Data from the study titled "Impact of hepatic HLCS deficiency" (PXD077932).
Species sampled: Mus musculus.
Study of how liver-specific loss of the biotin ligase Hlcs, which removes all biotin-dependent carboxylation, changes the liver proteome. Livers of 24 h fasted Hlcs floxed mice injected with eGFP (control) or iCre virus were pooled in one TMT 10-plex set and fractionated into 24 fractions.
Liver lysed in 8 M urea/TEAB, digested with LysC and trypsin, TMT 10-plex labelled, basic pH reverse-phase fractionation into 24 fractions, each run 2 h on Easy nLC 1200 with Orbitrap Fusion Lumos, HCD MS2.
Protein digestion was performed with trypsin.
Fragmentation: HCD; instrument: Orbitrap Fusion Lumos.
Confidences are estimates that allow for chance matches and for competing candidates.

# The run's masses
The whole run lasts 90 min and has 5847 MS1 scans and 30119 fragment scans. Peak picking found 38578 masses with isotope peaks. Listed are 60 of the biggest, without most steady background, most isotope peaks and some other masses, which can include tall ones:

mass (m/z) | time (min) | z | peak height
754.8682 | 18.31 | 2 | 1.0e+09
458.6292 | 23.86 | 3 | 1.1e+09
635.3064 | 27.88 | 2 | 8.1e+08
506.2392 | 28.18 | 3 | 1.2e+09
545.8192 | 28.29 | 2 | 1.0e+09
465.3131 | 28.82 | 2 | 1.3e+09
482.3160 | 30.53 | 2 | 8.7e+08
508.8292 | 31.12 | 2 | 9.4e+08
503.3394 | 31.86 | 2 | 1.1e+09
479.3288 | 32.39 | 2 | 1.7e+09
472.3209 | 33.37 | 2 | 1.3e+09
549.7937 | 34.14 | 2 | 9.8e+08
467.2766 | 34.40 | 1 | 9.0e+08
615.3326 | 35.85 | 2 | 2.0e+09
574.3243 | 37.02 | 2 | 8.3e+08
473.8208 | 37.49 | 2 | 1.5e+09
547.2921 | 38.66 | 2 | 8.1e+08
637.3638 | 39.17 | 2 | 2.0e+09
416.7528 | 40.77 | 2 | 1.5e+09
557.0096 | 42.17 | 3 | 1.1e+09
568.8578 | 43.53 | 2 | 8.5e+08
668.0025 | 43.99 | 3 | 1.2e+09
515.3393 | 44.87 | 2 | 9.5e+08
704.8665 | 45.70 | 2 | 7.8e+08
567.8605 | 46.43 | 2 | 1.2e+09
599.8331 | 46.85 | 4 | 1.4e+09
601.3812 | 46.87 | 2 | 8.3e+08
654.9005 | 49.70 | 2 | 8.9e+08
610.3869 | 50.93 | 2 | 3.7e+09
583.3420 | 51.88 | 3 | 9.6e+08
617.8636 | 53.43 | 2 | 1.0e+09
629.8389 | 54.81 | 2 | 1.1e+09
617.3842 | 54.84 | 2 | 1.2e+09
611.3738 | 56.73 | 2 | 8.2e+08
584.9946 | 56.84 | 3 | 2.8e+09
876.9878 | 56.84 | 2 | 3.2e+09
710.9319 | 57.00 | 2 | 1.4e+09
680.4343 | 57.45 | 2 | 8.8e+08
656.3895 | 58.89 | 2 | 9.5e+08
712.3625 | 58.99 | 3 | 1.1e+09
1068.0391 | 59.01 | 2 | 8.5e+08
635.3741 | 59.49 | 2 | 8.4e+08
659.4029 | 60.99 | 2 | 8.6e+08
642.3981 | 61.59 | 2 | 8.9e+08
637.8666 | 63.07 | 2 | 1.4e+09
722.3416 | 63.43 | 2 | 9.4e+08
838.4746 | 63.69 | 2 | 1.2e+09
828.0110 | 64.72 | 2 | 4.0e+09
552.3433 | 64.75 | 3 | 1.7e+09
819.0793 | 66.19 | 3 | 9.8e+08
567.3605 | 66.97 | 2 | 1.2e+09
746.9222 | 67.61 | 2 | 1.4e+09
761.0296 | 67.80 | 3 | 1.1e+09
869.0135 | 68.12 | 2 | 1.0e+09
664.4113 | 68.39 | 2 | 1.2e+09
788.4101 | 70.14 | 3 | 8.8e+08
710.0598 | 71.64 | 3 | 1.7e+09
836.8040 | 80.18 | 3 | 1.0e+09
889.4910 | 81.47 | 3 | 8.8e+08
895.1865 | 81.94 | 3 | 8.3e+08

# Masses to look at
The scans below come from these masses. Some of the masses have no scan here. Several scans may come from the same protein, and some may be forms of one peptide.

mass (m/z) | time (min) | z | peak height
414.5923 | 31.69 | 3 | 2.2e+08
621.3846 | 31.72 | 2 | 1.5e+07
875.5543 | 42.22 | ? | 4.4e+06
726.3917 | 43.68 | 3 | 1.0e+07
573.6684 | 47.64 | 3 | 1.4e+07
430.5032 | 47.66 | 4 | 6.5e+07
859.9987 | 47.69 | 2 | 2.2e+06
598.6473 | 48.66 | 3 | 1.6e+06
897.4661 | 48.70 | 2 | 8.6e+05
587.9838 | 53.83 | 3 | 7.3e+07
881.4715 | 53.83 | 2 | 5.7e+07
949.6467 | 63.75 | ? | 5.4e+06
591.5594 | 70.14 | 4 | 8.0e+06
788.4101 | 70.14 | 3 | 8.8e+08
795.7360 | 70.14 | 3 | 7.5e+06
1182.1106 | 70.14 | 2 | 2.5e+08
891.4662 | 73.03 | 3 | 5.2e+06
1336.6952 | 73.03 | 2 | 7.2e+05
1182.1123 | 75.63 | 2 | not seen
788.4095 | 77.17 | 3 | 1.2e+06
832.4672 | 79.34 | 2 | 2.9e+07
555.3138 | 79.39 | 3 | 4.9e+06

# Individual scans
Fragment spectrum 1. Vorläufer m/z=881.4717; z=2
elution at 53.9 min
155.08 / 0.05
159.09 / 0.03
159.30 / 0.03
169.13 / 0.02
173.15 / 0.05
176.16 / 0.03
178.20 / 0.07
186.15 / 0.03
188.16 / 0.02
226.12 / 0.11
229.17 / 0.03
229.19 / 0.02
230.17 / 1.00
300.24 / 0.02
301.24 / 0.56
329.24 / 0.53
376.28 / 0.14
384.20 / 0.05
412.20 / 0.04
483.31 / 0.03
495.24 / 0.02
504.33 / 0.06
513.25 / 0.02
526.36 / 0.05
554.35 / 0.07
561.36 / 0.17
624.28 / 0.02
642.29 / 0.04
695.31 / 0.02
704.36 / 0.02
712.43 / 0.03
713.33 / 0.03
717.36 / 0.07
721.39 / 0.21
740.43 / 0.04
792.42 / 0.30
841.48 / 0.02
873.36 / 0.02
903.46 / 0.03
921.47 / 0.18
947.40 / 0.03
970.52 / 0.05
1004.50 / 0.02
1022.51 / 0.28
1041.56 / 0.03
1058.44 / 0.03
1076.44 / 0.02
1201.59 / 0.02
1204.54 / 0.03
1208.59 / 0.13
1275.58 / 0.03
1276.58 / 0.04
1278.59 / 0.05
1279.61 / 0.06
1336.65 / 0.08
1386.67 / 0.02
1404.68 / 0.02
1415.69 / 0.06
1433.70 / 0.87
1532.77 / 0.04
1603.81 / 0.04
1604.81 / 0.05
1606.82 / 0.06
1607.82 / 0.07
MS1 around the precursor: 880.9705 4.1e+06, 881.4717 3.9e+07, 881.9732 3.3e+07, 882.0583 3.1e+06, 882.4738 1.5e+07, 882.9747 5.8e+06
Candidate: (tmt)-VPGAWTEAC(cam)GQK(tmt) (confidence 0.99)
Protein: Cytosolic 10-formyltetrahydrofolate dehydrogenase (Aldh1l1, Q8R0Y6)
Peak identities: y1 376.28, y2 504.33, y3 561.36, y4 721.39, y5 792.42, y6 921.47, y7 1022.51, y8 1208.59, y10 1336.65, y11 1433.70, y11^2 717.36, b1 329.24, b3 483.31, b4 554.35, b5 740.43, b6 841.48, b7 970.52, b8 1041.56, b9 1201.59, b11 1386.67, y4-NH3 704.36, y6-H2O 903.46, y7-H2O 1004.50, y11-H2O 1415.69, a1 301.24, a4 526.36, a5 712.43, PG internal 155.08, PGA internal 226.12, PGAW internal 412.20, PGAWT internal 513.25, PGAWTE internal 642.29, immonium W 159.09, tag ion 230.17

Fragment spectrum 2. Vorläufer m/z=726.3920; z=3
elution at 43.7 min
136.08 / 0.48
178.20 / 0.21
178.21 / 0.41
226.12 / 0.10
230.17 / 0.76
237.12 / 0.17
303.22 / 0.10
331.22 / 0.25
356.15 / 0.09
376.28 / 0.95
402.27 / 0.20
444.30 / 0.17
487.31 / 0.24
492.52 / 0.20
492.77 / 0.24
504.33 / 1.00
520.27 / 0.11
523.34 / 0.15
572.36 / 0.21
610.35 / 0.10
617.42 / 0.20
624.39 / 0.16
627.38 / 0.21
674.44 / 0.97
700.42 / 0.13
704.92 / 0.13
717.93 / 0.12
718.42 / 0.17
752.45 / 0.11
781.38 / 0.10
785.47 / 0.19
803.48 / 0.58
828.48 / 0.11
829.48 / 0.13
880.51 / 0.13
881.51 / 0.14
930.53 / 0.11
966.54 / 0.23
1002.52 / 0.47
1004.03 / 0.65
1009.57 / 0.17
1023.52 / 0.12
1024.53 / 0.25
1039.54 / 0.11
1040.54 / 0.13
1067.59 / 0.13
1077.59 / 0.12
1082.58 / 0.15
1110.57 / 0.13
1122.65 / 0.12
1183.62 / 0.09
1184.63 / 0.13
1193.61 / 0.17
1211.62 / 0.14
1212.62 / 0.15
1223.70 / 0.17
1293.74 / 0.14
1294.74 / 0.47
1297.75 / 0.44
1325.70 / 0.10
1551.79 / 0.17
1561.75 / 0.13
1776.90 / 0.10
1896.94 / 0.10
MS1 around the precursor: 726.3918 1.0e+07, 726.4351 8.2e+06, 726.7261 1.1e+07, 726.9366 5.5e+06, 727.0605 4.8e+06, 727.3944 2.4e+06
Candidate: (tmt)-RP(ox)QPEEGATYEGIQK(tmt) (confidence 0.50)
Protein: Cytosolic 10-formyltetrahydrofolate dehydrogenase (Aldh1l1, Q8R0Y6), if the peptide is right
Peak identities: y1 376.28, y2 504.33, y3 617.42, y4 674.44, y5 803.48, y6 966.54, y7 1067.59, b3 627.38, b7 1039.54, b7^2 520.27, b8 1110.57, b9 1211.62, y2-NH3 487.31, y5-H2O 785.47, b3-NH3 610.35, b9-H2O 1193.61, a8 1082.58, a9 1183.62, PEE internal 356.15, immonium Y 136.08, tag ion 230.17, b7 isotope 1040.54, a9 isotope 1184.63, b9 isotope 1212.62

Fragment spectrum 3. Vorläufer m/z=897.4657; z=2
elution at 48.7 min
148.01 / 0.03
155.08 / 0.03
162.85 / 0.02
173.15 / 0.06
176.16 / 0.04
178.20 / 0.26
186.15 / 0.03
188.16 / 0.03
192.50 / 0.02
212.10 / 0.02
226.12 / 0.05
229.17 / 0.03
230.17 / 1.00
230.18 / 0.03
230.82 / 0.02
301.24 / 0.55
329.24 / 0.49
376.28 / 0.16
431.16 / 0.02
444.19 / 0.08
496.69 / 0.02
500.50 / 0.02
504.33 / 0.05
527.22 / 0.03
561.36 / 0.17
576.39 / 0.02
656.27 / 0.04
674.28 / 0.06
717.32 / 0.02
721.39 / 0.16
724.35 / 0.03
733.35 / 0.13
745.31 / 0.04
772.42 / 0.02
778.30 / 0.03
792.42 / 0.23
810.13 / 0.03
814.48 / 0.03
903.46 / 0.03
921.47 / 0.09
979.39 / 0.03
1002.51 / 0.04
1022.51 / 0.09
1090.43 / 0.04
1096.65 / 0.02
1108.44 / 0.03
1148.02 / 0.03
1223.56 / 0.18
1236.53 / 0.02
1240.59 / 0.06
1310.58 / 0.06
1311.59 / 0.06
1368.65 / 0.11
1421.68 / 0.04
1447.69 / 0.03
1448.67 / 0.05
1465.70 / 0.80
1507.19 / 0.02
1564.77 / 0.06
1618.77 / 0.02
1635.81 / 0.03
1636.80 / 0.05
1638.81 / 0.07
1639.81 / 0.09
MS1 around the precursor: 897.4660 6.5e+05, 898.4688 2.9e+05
Compared with scan 1, the neutral mass is about 31.99 Da heavier. Shared peaks include scan 1's b1, y1, y2, y3, y4, y5, y6 and y7. Shifted by that mass: that scan's b5 to 772.42, b7 to 1002.51, y8 to 1240.59, y10 to 1368.65, y11 to 1465.70.
Candidate: (tmt)-VPGAW(diox)TEAC(cam)GQK(tmt) (confidence 0.90)
Protein: Cytosolic 10-formyltetrahydrofolate dehydrogenase (Aldh1l1, Q8R0Y6)
Peak identities: y1 376.28, y2 504.33, y3 561.36, y4 721.39, y5 792.42, y6 921.47, y7 1022.51, y8 1240.59, y10 1368.65, y11 1465.70, y11^2 733.35, b1 329.24, b5 772.42, b7 1002.51, y6-H2O 903.46, y8-NH3 1223.56, y11-H2O 1447.69, y11-NH3 1448.67, y11-H2O^2 724.35, a1 301.24, PG internal 155.08, PGA internal 226.12, PGAW(diox) internal 444.19, PGAW(diox)TE internal 674.28, tag ion 230.17

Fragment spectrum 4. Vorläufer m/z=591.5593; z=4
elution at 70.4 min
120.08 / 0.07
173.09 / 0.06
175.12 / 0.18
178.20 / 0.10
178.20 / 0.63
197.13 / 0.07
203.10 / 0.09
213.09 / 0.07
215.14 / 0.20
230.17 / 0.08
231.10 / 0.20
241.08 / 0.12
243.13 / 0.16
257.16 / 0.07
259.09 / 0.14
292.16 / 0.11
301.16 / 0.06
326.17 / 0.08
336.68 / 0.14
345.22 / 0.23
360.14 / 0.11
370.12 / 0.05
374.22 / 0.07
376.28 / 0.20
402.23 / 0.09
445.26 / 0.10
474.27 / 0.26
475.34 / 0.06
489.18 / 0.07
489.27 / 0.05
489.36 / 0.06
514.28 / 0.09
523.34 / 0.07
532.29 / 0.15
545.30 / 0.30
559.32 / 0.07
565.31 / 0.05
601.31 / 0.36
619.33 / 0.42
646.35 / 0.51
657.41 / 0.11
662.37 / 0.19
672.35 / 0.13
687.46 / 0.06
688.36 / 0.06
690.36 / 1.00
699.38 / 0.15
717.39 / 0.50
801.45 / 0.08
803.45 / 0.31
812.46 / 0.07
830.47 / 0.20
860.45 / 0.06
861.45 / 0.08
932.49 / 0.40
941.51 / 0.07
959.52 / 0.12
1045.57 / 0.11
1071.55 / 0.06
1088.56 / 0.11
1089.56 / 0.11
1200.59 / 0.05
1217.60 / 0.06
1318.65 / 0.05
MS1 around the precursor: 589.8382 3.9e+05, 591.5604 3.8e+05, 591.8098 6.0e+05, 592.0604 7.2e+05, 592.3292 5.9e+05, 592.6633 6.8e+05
Candidate: (tmt)-GSASSALELTEEELATAEAVR (confidence 0.99)
Protein: Cytosolic 10-formyltetrahydrofolate dehydrogenase (Aldh1l1, Q8R0Y6)
Peak identities: y1 175.12, y3 345.22, y4 474.27, y5 545.30, y6 646.35, y7 717.39, y8 830.47, y9 959.52, y10 1088.56, y11 1217.60, y12 1318.65, b2 374.22, b3 445.26, b4 532.29, b5 619.33, b6 690.36, b7 803.45, b8 932.49, b9 1045.57, y2-NH3 257.16, y7-H2O 699.38, y8-H2O 812.46, y9-H2O 941.51, b4-H2O 514.28, b5-H2O 601.31, b6-H2O 672.35, a6 662.37, AT internal 173.09, LT-H2O internal 197.13, TE-CO internal 203.10, TE-H2O internal 213.09, LT internal 215.14, TE internal 231.10, EE-H2O internal 241.08, LE internal 243.13, EE internal 259.09, TEE internal 360.14, TEEE internal 489.18, tag ion 230.17, y10 isotope 1089.56

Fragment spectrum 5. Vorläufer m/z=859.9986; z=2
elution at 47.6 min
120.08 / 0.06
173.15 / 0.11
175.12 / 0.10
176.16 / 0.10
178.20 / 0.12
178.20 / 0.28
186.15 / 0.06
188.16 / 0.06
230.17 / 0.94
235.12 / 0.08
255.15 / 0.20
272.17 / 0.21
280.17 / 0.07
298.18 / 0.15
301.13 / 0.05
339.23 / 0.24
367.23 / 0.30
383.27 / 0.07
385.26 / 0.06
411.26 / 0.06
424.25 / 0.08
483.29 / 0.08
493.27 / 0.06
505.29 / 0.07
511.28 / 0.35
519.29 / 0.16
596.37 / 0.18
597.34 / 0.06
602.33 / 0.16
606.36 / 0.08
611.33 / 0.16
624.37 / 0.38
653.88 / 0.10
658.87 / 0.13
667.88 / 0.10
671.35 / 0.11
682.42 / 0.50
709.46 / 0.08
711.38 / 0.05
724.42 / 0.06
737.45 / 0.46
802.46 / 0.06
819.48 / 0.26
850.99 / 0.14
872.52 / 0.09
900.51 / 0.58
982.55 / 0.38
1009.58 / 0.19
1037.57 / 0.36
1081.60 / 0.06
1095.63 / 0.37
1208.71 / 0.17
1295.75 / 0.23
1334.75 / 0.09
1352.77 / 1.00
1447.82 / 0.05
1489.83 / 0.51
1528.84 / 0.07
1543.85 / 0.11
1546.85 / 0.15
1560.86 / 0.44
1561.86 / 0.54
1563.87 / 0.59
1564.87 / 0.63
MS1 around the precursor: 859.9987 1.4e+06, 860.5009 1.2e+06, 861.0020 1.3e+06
Candidate: (tmt)-HGSIIYHPSLLPR (confidence 0.99)
Protein: Cytosolic 10-formyltetrahydrofolate dehydrogenase (Aldh1l1, Q8R0Y6) (or a close relative)
Peak identities: y1 175.12, y2 272.17, y3 385.26, y6 682.42, y7 819.48, y8 982.55, y9 1095.63, y10 1208.71, y11 1295.75, y12 1352.77, b1 367.23, b2 424.25, b3 511.28, b4 624.37, b5 737.45, b6 900.51, b7 1037.57, b7^2 519.29, b9^2 611.33, b10 1334.75, b10^2 667.88, b11 1447.82, b11^2 724.42, y2-NH3 255.15, y7-NH3 802.46, b3-H2O 493.27, b4-H2O 606.36, b9-H2O^2 602.33, b10-H2O^2 658.87, a1 339.23, a3 483.29, a4 596.37, a5 709.46, a6 872.52, a7 1009.58, precursor-H2O^2 850.99, HP internal 235.12, PSL-H2O internal 280.17, PSL internal 298.18, YH internal 301.13, PSLL internal 411.26, tag ion 230.17

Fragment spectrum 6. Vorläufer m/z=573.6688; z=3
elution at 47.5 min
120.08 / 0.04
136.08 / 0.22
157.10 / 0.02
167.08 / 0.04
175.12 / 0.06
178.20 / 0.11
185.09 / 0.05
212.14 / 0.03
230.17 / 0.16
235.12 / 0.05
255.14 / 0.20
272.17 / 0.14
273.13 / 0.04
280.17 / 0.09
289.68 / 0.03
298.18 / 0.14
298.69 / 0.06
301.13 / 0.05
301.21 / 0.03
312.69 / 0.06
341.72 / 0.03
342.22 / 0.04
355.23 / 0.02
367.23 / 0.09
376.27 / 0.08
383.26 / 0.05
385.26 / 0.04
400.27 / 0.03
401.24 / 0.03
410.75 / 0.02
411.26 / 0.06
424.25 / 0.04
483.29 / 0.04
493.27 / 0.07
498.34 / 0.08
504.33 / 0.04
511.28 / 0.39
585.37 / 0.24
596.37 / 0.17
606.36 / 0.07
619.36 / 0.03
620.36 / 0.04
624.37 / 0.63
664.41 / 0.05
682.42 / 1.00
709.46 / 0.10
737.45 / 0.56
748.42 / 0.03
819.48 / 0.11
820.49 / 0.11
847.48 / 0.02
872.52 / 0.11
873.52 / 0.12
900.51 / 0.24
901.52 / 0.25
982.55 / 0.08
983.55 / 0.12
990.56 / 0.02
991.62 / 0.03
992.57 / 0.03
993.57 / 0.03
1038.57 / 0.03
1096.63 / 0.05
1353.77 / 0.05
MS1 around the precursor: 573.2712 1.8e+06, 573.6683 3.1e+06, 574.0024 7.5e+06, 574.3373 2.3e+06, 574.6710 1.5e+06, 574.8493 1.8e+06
The same neutral mass as scan 5, at another charge and at about the same time. Recurring here: that scan's b5, b6, y1, y2, y3, y6, y7 and y8.
Candidate: (tmt)-HGSIIYHPSLLPR (confidence 0.99)
Protein: Cytosolic 10-formyltetrahydrofolate dehydrogenase (Aldh1l1, Q8R0Y6) (or a close relative)
Peak identities: y1 175.12, y2 272.17, y3 385.26, y4 498.34, y5 585.37, y6 682.42, y6^2 341.72, y7 819.48, y8 982.55, b1 367.23, b2 424.25, b3 511.28, b4 624.37, b4^2 312.69, b5 737.45, b6 900.51, y2-NH3 255.14, y6-H2O 664.41, y7-H2O^2 401.24, b3-H2O 493.27, b4-H2O 606.36, a3 483.29, a4 596.37, a5 709.46, a6 872.52, PS-CO internal 157.10, PS-H2O internal 167.08, PS internal 185.09, HP internal 235.12, YH-CO internal 273.13, PSL-H2O internal 280.17, PSL internal 298.18, YH internal 301.13, PSLL internal 411.26, immonium Y 136.08, tag ion 230.17, y7 isotope 820.49, a6 isotope 873.52, b6 isotope 901.52

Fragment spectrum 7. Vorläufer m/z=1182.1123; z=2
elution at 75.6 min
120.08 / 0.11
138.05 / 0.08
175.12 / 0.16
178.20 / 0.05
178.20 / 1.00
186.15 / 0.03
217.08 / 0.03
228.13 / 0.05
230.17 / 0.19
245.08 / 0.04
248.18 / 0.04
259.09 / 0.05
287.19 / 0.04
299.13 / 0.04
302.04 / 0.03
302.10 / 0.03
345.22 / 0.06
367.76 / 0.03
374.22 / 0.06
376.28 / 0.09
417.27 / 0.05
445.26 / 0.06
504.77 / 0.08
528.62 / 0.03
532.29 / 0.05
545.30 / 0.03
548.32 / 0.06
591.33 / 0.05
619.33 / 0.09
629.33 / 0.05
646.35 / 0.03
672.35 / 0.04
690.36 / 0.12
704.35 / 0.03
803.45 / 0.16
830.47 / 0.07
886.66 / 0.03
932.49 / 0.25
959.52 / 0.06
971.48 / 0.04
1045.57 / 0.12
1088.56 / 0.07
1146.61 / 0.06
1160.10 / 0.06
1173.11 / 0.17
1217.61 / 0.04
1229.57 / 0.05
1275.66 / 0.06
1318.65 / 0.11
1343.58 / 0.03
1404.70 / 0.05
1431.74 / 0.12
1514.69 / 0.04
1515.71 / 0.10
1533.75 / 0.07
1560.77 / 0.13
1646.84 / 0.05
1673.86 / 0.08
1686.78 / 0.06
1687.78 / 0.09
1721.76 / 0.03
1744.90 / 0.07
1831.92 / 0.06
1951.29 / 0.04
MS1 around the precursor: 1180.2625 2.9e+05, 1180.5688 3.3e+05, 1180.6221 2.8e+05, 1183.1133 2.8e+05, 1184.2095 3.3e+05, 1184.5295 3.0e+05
The same neutral mass as scan 4, at another charge, but 5 min later. Recurring here: that scan's y3, y5, y6, y8, y9, y10, y11 and y12.
Candidate: (tmt)-GSASSALELTEEELATAEAVR (confidence 0.99)
Protein: Cytosolic 10-formyltetrahydrofolate dehydrogenase (Aldh1l1, Q8R0Y6)
Peak identities: y1 175.12, y3 345.22, y5 545.30, y6 646.35, y8 830.47, y9 959.52, y10 1088.56, y11 1217.61, y12 1318.65, y13 1431.74, y14 1560.77, y15 1673.86, y16 1744.90, y17 1831.92, b1 287.19, b2 374.22, b3 445.26, b4 532.29, b5 619.33, b6 690.36, b7 803.45, b8 932.49, b9 1045.57, b10 1146.61, b11 1275.66, b12 1404.70, b13 1533.75, b14 1646.84, y6-NH3 629.33, b6-H2O 672.35, a3 417.27, a5 591.33, precursor-H2O^2 1173.11, EE internal 259.09, tag ion 230.17

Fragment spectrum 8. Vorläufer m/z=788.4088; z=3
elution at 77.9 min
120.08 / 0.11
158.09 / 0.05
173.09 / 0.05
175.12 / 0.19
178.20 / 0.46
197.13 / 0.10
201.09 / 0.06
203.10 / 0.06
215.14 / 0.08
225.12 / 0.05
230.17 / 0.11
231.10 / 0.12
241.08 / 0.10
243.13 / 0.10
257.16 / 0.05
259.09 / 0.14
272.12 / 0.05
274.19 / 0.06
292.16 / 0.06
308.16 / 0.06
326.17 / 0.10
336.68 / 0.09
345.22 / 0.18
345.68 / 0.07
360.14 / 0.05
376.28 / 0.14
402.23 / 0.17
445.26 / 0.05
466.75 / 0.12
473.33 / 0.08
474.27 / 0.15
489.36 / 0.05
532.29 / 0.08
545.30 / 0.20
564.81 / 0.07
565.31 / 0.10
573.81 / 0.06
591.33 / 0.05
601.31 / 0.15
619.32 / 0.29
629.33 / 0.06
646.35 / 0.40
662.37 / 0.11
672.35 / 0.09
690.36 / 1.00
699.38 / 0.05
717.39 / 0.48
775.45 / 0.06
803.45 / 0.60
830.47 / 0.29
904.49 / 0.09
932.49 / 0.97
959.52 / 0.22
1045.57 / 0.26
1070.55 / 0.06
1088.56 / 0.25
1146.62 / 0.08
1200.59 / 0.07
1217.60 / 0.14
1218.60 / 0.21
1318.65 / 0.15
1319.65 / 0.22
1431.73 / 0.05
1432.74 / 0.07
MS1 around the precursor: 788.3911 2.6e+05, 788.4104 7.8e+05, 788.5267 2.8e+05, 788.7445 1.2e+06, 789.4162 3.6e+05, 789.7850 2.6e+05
Same neutral mass as scan 4, at another charge, but 7 min later. Shared peaks include scan 4's y5, y6, y7, y8, y9, y10, y11 and y12.
Candidate: (tmt)-GSASSALELTEEELATAEAVR (confidence 0.99)
Protein: Cytosolic 10-formyltetrahydrofolate dehydrogenase (Aldh1l1, Q8R0Y6)
Peak identities: y1 175.12, y2 274.19, y3 345.22, y4 474.27, y5 545.30, y6 646.35, y7 717.39, y8 830.47, y9 959.52, y10 1088.56, y11 1217.60, y12 1318.65, y13 1431.73, b3 445.26, b4 532.29, b5 619.32, b6 690.36, b7 803.45, b8 932.49, b9 1045.57, b10 1146.62, y1-NH3 158.09, y2-NH3 257.16, y6-NH3 629.33, y7-H2O 699.38, y10-H2O 1070.55, b5-H2O 601.31, b6-H2O 672.35, a5 591.33, a6 662.37, a7 775.45, a8 904.49, AT internal 173.09, LT-H2O internal 197.13, AE internal 201.09, TE-CO internal 203.10, LT internal 215.14, LE-H2O internal 225.12, TE internal 231.10, EE-H2O internal 241.08, LE internal 243.13, EE internal 259.09, AEA internal 272.12, TEE internal 360.14, tag ion 230.17, y12 isotope 1319.65, y13 isotope 1432.74

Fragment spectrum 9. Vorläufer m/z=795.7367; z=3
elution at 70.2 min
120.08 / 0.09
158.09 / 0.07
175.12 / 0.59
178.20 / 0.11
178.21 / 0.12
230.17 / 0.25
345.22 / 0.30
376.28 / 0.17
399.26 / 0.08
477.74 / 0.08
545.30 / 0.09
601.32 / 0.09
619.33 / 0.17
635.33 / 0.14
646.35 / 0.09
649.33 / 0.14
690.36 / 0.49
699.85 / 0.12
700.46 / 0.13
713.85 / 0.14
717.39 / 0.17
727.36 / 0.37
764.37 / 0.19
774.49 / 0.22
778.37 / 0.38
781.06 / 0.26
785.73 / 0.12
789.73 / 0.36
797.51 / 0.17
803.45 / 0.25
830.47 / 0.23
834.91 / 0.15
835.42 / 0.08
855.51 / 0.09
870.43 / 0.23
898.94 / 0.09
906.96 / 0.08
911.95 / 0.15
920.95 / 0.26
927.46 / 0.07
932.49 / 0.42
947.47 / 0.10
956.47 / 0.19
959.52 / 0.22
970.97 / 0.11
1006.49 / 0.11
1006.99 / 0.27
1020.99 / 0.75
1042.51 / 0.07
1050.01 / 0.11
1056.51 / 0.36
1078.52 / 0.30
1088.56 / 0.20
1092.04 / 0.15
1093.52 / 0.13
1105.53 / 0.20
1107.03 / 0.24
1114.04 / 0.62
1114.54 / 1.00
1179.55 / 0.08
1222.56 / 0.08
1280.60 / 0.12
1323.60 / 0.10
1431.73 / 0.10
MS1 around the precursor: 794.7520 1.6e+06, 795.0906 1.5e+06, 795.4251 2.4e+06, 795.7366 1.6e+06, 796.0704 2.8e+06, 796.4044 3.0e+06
Against scan 7, the neutral mass is about 21.98 Da heavier. The peaks in common include that scan's y1, y3, y5, y6, y8, y9, y10 and y13.
Candidate: (tmt)-GSASSALELTEEELATAEAVR with a sodium ion in place of a proton (+21.982 Da) (unlocalised) (confidence 0.90)
Protein: Cytosolic 10-formyltetrahydrofolate dehydrogenase (Aldh1l1, Q8R0Y6)
Peak identities: y1 175.12, y3 345.22, y5 545.30, y6 646.35, y7 717.39, y8 830.47, y9 959.52, y10 1088.56, y13 1431.73, y17^2 927.46, y18^2 970.97, y19^2 1006.49, y20^2 1050.01, b5 619.33, b6 690.36, b7 803.45, y1-NH3 158.09, b5-H2O 601.32, precursor-H2O^3 789.73, tag ion 230.17, y19^2 isotope 1006.99

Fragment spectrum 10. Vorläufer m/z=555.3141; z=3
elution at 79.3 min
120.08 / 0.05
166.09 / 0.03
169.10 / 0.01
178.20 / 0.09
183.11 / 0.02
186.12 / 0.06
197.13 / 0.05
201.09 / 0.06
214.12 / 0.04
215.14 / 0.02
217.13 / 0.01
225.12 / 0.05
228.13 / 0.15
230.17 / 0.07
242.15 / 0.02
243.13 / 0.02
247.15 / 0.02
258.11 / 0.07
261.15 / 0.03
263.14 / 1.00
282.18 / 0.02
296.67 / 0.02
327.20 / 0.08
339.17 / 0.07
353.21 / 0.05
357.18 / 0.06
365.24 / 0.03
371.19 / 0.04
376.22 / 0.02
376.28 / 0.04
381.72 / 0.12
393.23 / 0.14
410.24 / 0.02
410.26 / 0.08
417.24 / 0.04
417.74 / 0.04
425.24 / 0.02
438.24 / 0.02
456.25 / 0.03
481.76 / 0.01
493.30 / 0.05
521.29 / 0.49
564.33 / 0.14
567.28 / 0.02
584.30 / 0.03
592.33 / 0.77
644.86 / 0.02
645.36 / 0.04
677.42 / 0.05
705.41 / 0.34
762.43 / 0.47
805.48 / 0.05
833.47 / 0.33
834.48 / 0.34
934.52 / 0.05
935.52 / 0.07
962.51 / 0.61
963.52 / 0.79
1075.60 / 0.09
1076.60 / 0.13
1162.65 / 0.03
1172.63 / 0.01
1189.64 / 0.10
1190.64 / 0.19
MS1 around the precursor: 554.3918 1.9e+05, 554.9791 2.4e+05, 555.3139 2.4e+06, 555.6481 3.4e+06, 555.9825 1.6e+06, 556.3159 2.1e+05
Candidate: (tmt)-YQALGAELNVLPF (confidence 0.99)
Protein: Cytosolic 10-formyltetrahydrofolate dehydrogenase (Aldh1l1, Q8R0Y6)
Peak identities: y1 166.09, y2 263.14, y3 376.22, b1 393.23, b2 521.29, b3 592.33, b4 705.41, b5 762.43, b6 833.47, b7 962.51, b8 1075.60, b9 1189.64, a1 365.24, a2 493.30, a3 564.33, a4 677.42, a6 805.48, a7 934.52, NV-CO internal 186.12, AE internal 201.09, NV internal 214.12, EL-CO internal 215.14, EL-H2O internal 225.12, LN internal 228.13, ALG internal 242.15, EL internal 243.13, GAE internal 258.11, LNV internal 327.20, ELN-H2O internal 339.17, ELN internal 357.18, LGAE internal 371.19, ELNV internal 456.25, immonium F 120.08, tag ion 230.17, b6 isotope 834.48

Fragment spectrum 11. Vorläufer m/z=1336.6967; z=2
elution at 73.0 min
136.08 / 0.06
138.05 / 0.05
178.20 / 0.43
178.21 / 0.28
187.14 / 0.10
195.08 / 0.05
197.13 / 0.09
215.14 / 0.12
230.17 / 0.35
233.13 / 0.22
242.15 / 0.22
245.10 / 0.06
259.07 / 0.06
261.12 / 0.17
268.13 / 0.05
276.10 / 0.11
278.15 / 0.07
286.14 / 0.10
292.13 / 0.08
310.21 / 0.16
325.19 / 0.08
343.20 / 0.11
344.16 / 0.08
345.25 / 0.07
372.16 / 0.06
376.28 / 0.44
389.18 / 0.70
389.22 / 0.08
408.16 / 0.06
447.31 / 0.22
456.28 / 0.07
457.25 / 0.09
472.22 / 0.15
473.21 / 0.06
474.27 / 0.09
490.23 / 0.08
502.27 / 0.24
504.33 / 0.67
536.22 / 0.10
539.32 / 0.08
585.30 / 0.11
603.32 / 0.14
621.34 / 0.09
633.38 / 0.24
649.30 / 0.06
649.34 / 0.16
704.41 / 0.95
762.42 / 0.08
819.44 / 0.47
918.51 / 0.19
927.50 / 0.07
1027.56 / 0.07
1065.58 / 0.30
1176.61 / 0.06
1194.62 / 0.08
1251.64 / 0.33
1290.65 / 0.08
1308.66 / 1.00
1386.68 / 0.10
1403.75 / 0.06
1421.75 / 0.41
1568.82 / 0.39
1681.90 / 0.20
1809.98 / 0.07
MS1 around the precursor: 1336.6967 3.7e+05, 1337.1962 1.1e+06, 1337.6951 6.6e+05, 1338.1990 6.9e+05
Candidate: LTLQM(ox)PYQLFIGGEFVDAEGAK(tmt) (confidence 0.99)
Protein: Cytosolic 10-formyltetrahydrofolate dehydrogenase (Aldh1l1, Q8R0Y6)
Peak identities: y1 376.28, y2 447.31, y3 504.33, y4 633.38, y5 704.41, y6 819.44, y7 918.51, y8 1065.58, y9 1194.62, y11 1308.66, y13 1568.82, y14 1681.90, b2 215.14, b4 456.28, b5 603.32, b10 1251.64, b12 1421.75, y9-H2O 1176.61, y11-H2O 1290.65, b2-H2O 197.13, b3-H2O 310.21, b5-CH4SO 539.32, b5-H2O 585.30, b8-CH4SO 927.50, b12-H2O 1403.75, a2 187.14, PY-CO internal 233.13, LQ internal 242.15, M(ox)P internal 245.10, PY internal 261.12, QM(ox) internal 276.10, VDA internal 286.14, YQ internal 292.13, TLQ-H2O internal 325.19, TLQ internal 343.20, LQM(ox) internal 389.18, QLF internal 389.22, M(ox)PY internal 408.16, TLQM(ox) internal 490.23, PYQL internal 502.27, QM(ox)PY internal 536.22, PYQLF internal 649.34, PYQLFI internal 762.42, immonium Y 136.08, tag ion 230.17

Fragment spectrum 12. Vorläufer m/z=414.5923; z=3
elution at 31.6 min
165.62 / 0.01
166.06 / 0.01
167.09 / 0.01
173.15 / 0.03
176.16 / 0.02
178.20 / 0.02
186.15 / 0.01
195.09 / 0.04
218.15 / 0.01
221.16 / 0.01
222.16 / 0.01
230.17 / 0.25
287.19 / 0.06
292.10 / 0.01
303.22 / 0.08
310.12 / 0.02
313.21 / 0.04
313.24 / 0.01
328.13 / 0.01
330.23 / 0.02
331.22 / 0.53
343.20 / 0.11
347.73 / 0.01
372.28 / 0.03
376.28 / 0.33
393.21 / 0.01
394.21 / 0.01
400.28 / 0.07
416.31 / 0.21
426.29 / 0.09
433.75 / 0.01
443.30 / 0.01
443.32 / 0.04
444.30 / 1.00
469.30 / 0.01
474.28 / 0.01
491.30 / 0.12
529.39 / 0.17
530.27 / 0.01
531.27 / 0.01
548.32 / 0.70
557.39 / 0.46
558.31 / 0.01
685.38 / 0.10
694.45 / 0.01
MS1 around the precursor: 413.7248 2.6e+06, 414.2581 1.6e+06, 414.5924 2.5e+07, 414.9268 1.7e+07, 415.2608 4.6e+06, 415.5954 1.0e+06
Candidate: (tmt)-TLIHGDK(tmt) (confidence 0.99)
Protein: Cytosolic 10-formyltetrahydrofolate dehydrogenase (Aldh1l1, Q8R0Y6)
Peak identities: y1 376.28, y2 491.30, y3 548.32, y4 685.38, y4^2 343.20, b1 331.22, b2 444.30, b3 557.39, b4 694.45, b4^2 347.73, b6^2 433.75, y2-NH3 474.28, b2-H2O 426.29, a1 303.22, a2 416.31, a3 529.39, HG-CO internal 167.09, HG internal 195.09, HGD internal 310.12, tag ion 230.17

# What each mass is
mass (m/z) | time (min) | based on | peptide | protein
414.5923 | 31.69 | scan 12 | (tmt)-TLIHGDK(tmt) | Aldh1l1
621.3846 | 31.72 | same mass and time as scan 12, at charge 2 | (tmt)-TLIHGDK(tmt) | Aldh1l1
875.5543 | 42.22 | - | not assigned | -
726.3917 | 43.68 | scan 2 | (tmt)-RP(ox)QPEEGATYEGIQK(tmt) (uncertain) | Aldh1l1, if the peptide is right
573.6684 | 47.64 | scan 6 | (tmt)-HGSIIYHPSLLPR | Aldh1l1 (or a close relative)
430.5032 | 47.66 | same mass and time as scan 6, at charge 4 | (tmt)-HGSIIYHPSLLPR | Aldh1l1 (or a close relative)
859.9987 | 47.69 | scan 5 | (tmt)-HGSIIYHPSLLPR | Aldh1l1 (or a close relative)
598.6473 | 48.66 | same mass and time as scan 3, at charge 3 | (tmt)-VPGAW(diox)TEAC(cam)GQK(tmt) | Aldh1l1
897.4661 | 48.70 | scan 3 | (tmt)-VPGAW(diox)TEAC(cam)GQK(tmt) | Aldh1l1
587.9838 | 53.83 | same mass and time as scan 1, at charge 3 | (tmt)-VPGAWTEAC(cam)GQK(tmt) | Aldh1l1
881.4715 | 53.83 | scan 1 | (tmt)-VPGAWTEAC(cam)GQK(tmt) | Aldh1l1
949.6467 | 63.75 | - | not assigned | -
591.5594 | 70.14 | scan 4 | (tmt)-GSASSALELTEEELATAEAVR | Aldh1l1
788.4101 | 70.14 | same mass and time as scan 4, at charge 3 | (tmt)-GSASSALELTEEELATAEAVR | Aldh1l1
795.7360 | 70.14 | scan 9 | (tmt)-GSASSALELTEEELATAEAVR with a sodium ion in place of a proton (+21.982 Da); the site is not settled | Aldh1l1
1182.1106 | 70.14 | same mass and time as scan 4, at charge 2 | (tmt)-GSASSALELTEEELATAEAVR | Aldh1l1
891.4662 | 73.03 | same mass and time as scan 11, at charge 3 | LTLQM(ox)PYQLFIGGEFVDAEGAK(tmt) | Aldh1l1
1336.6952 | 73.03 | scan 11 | LTLQM(ox)PYQLFIGGEFVDAEGAK(tmt) | Aldh1l1
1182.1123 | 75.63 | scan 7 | (tmt)-GSASSALELTEEELATAEAVR | Aldh1l1
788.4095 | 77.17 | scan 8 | (tmt)-GSASSALELTEEELATAEAVR | Aldh1l1
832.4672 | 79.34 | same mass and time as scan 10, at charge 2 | (tmt)-YQALGAELNVLPF | Aldh1l1
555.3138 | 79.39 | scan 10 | (tmt)-YQALGAELNVLPF | Aldh1l1

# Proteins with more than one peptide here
- Scans 1, 3, 4, 5, 6, 7, 8, 9, 10, 11 and 12: 6 peptides of Cytosolic 10-formyltetrahydrofolate dehydrogenase (Aldh1l1, Q8R0Y6). These scans cover residues 73-85, 100-112, 122-128, 230-241, 308-328 and 416-437 of its 902 residues. 1 of the peptides could also come from a close relative. Scan 2 may belong here too.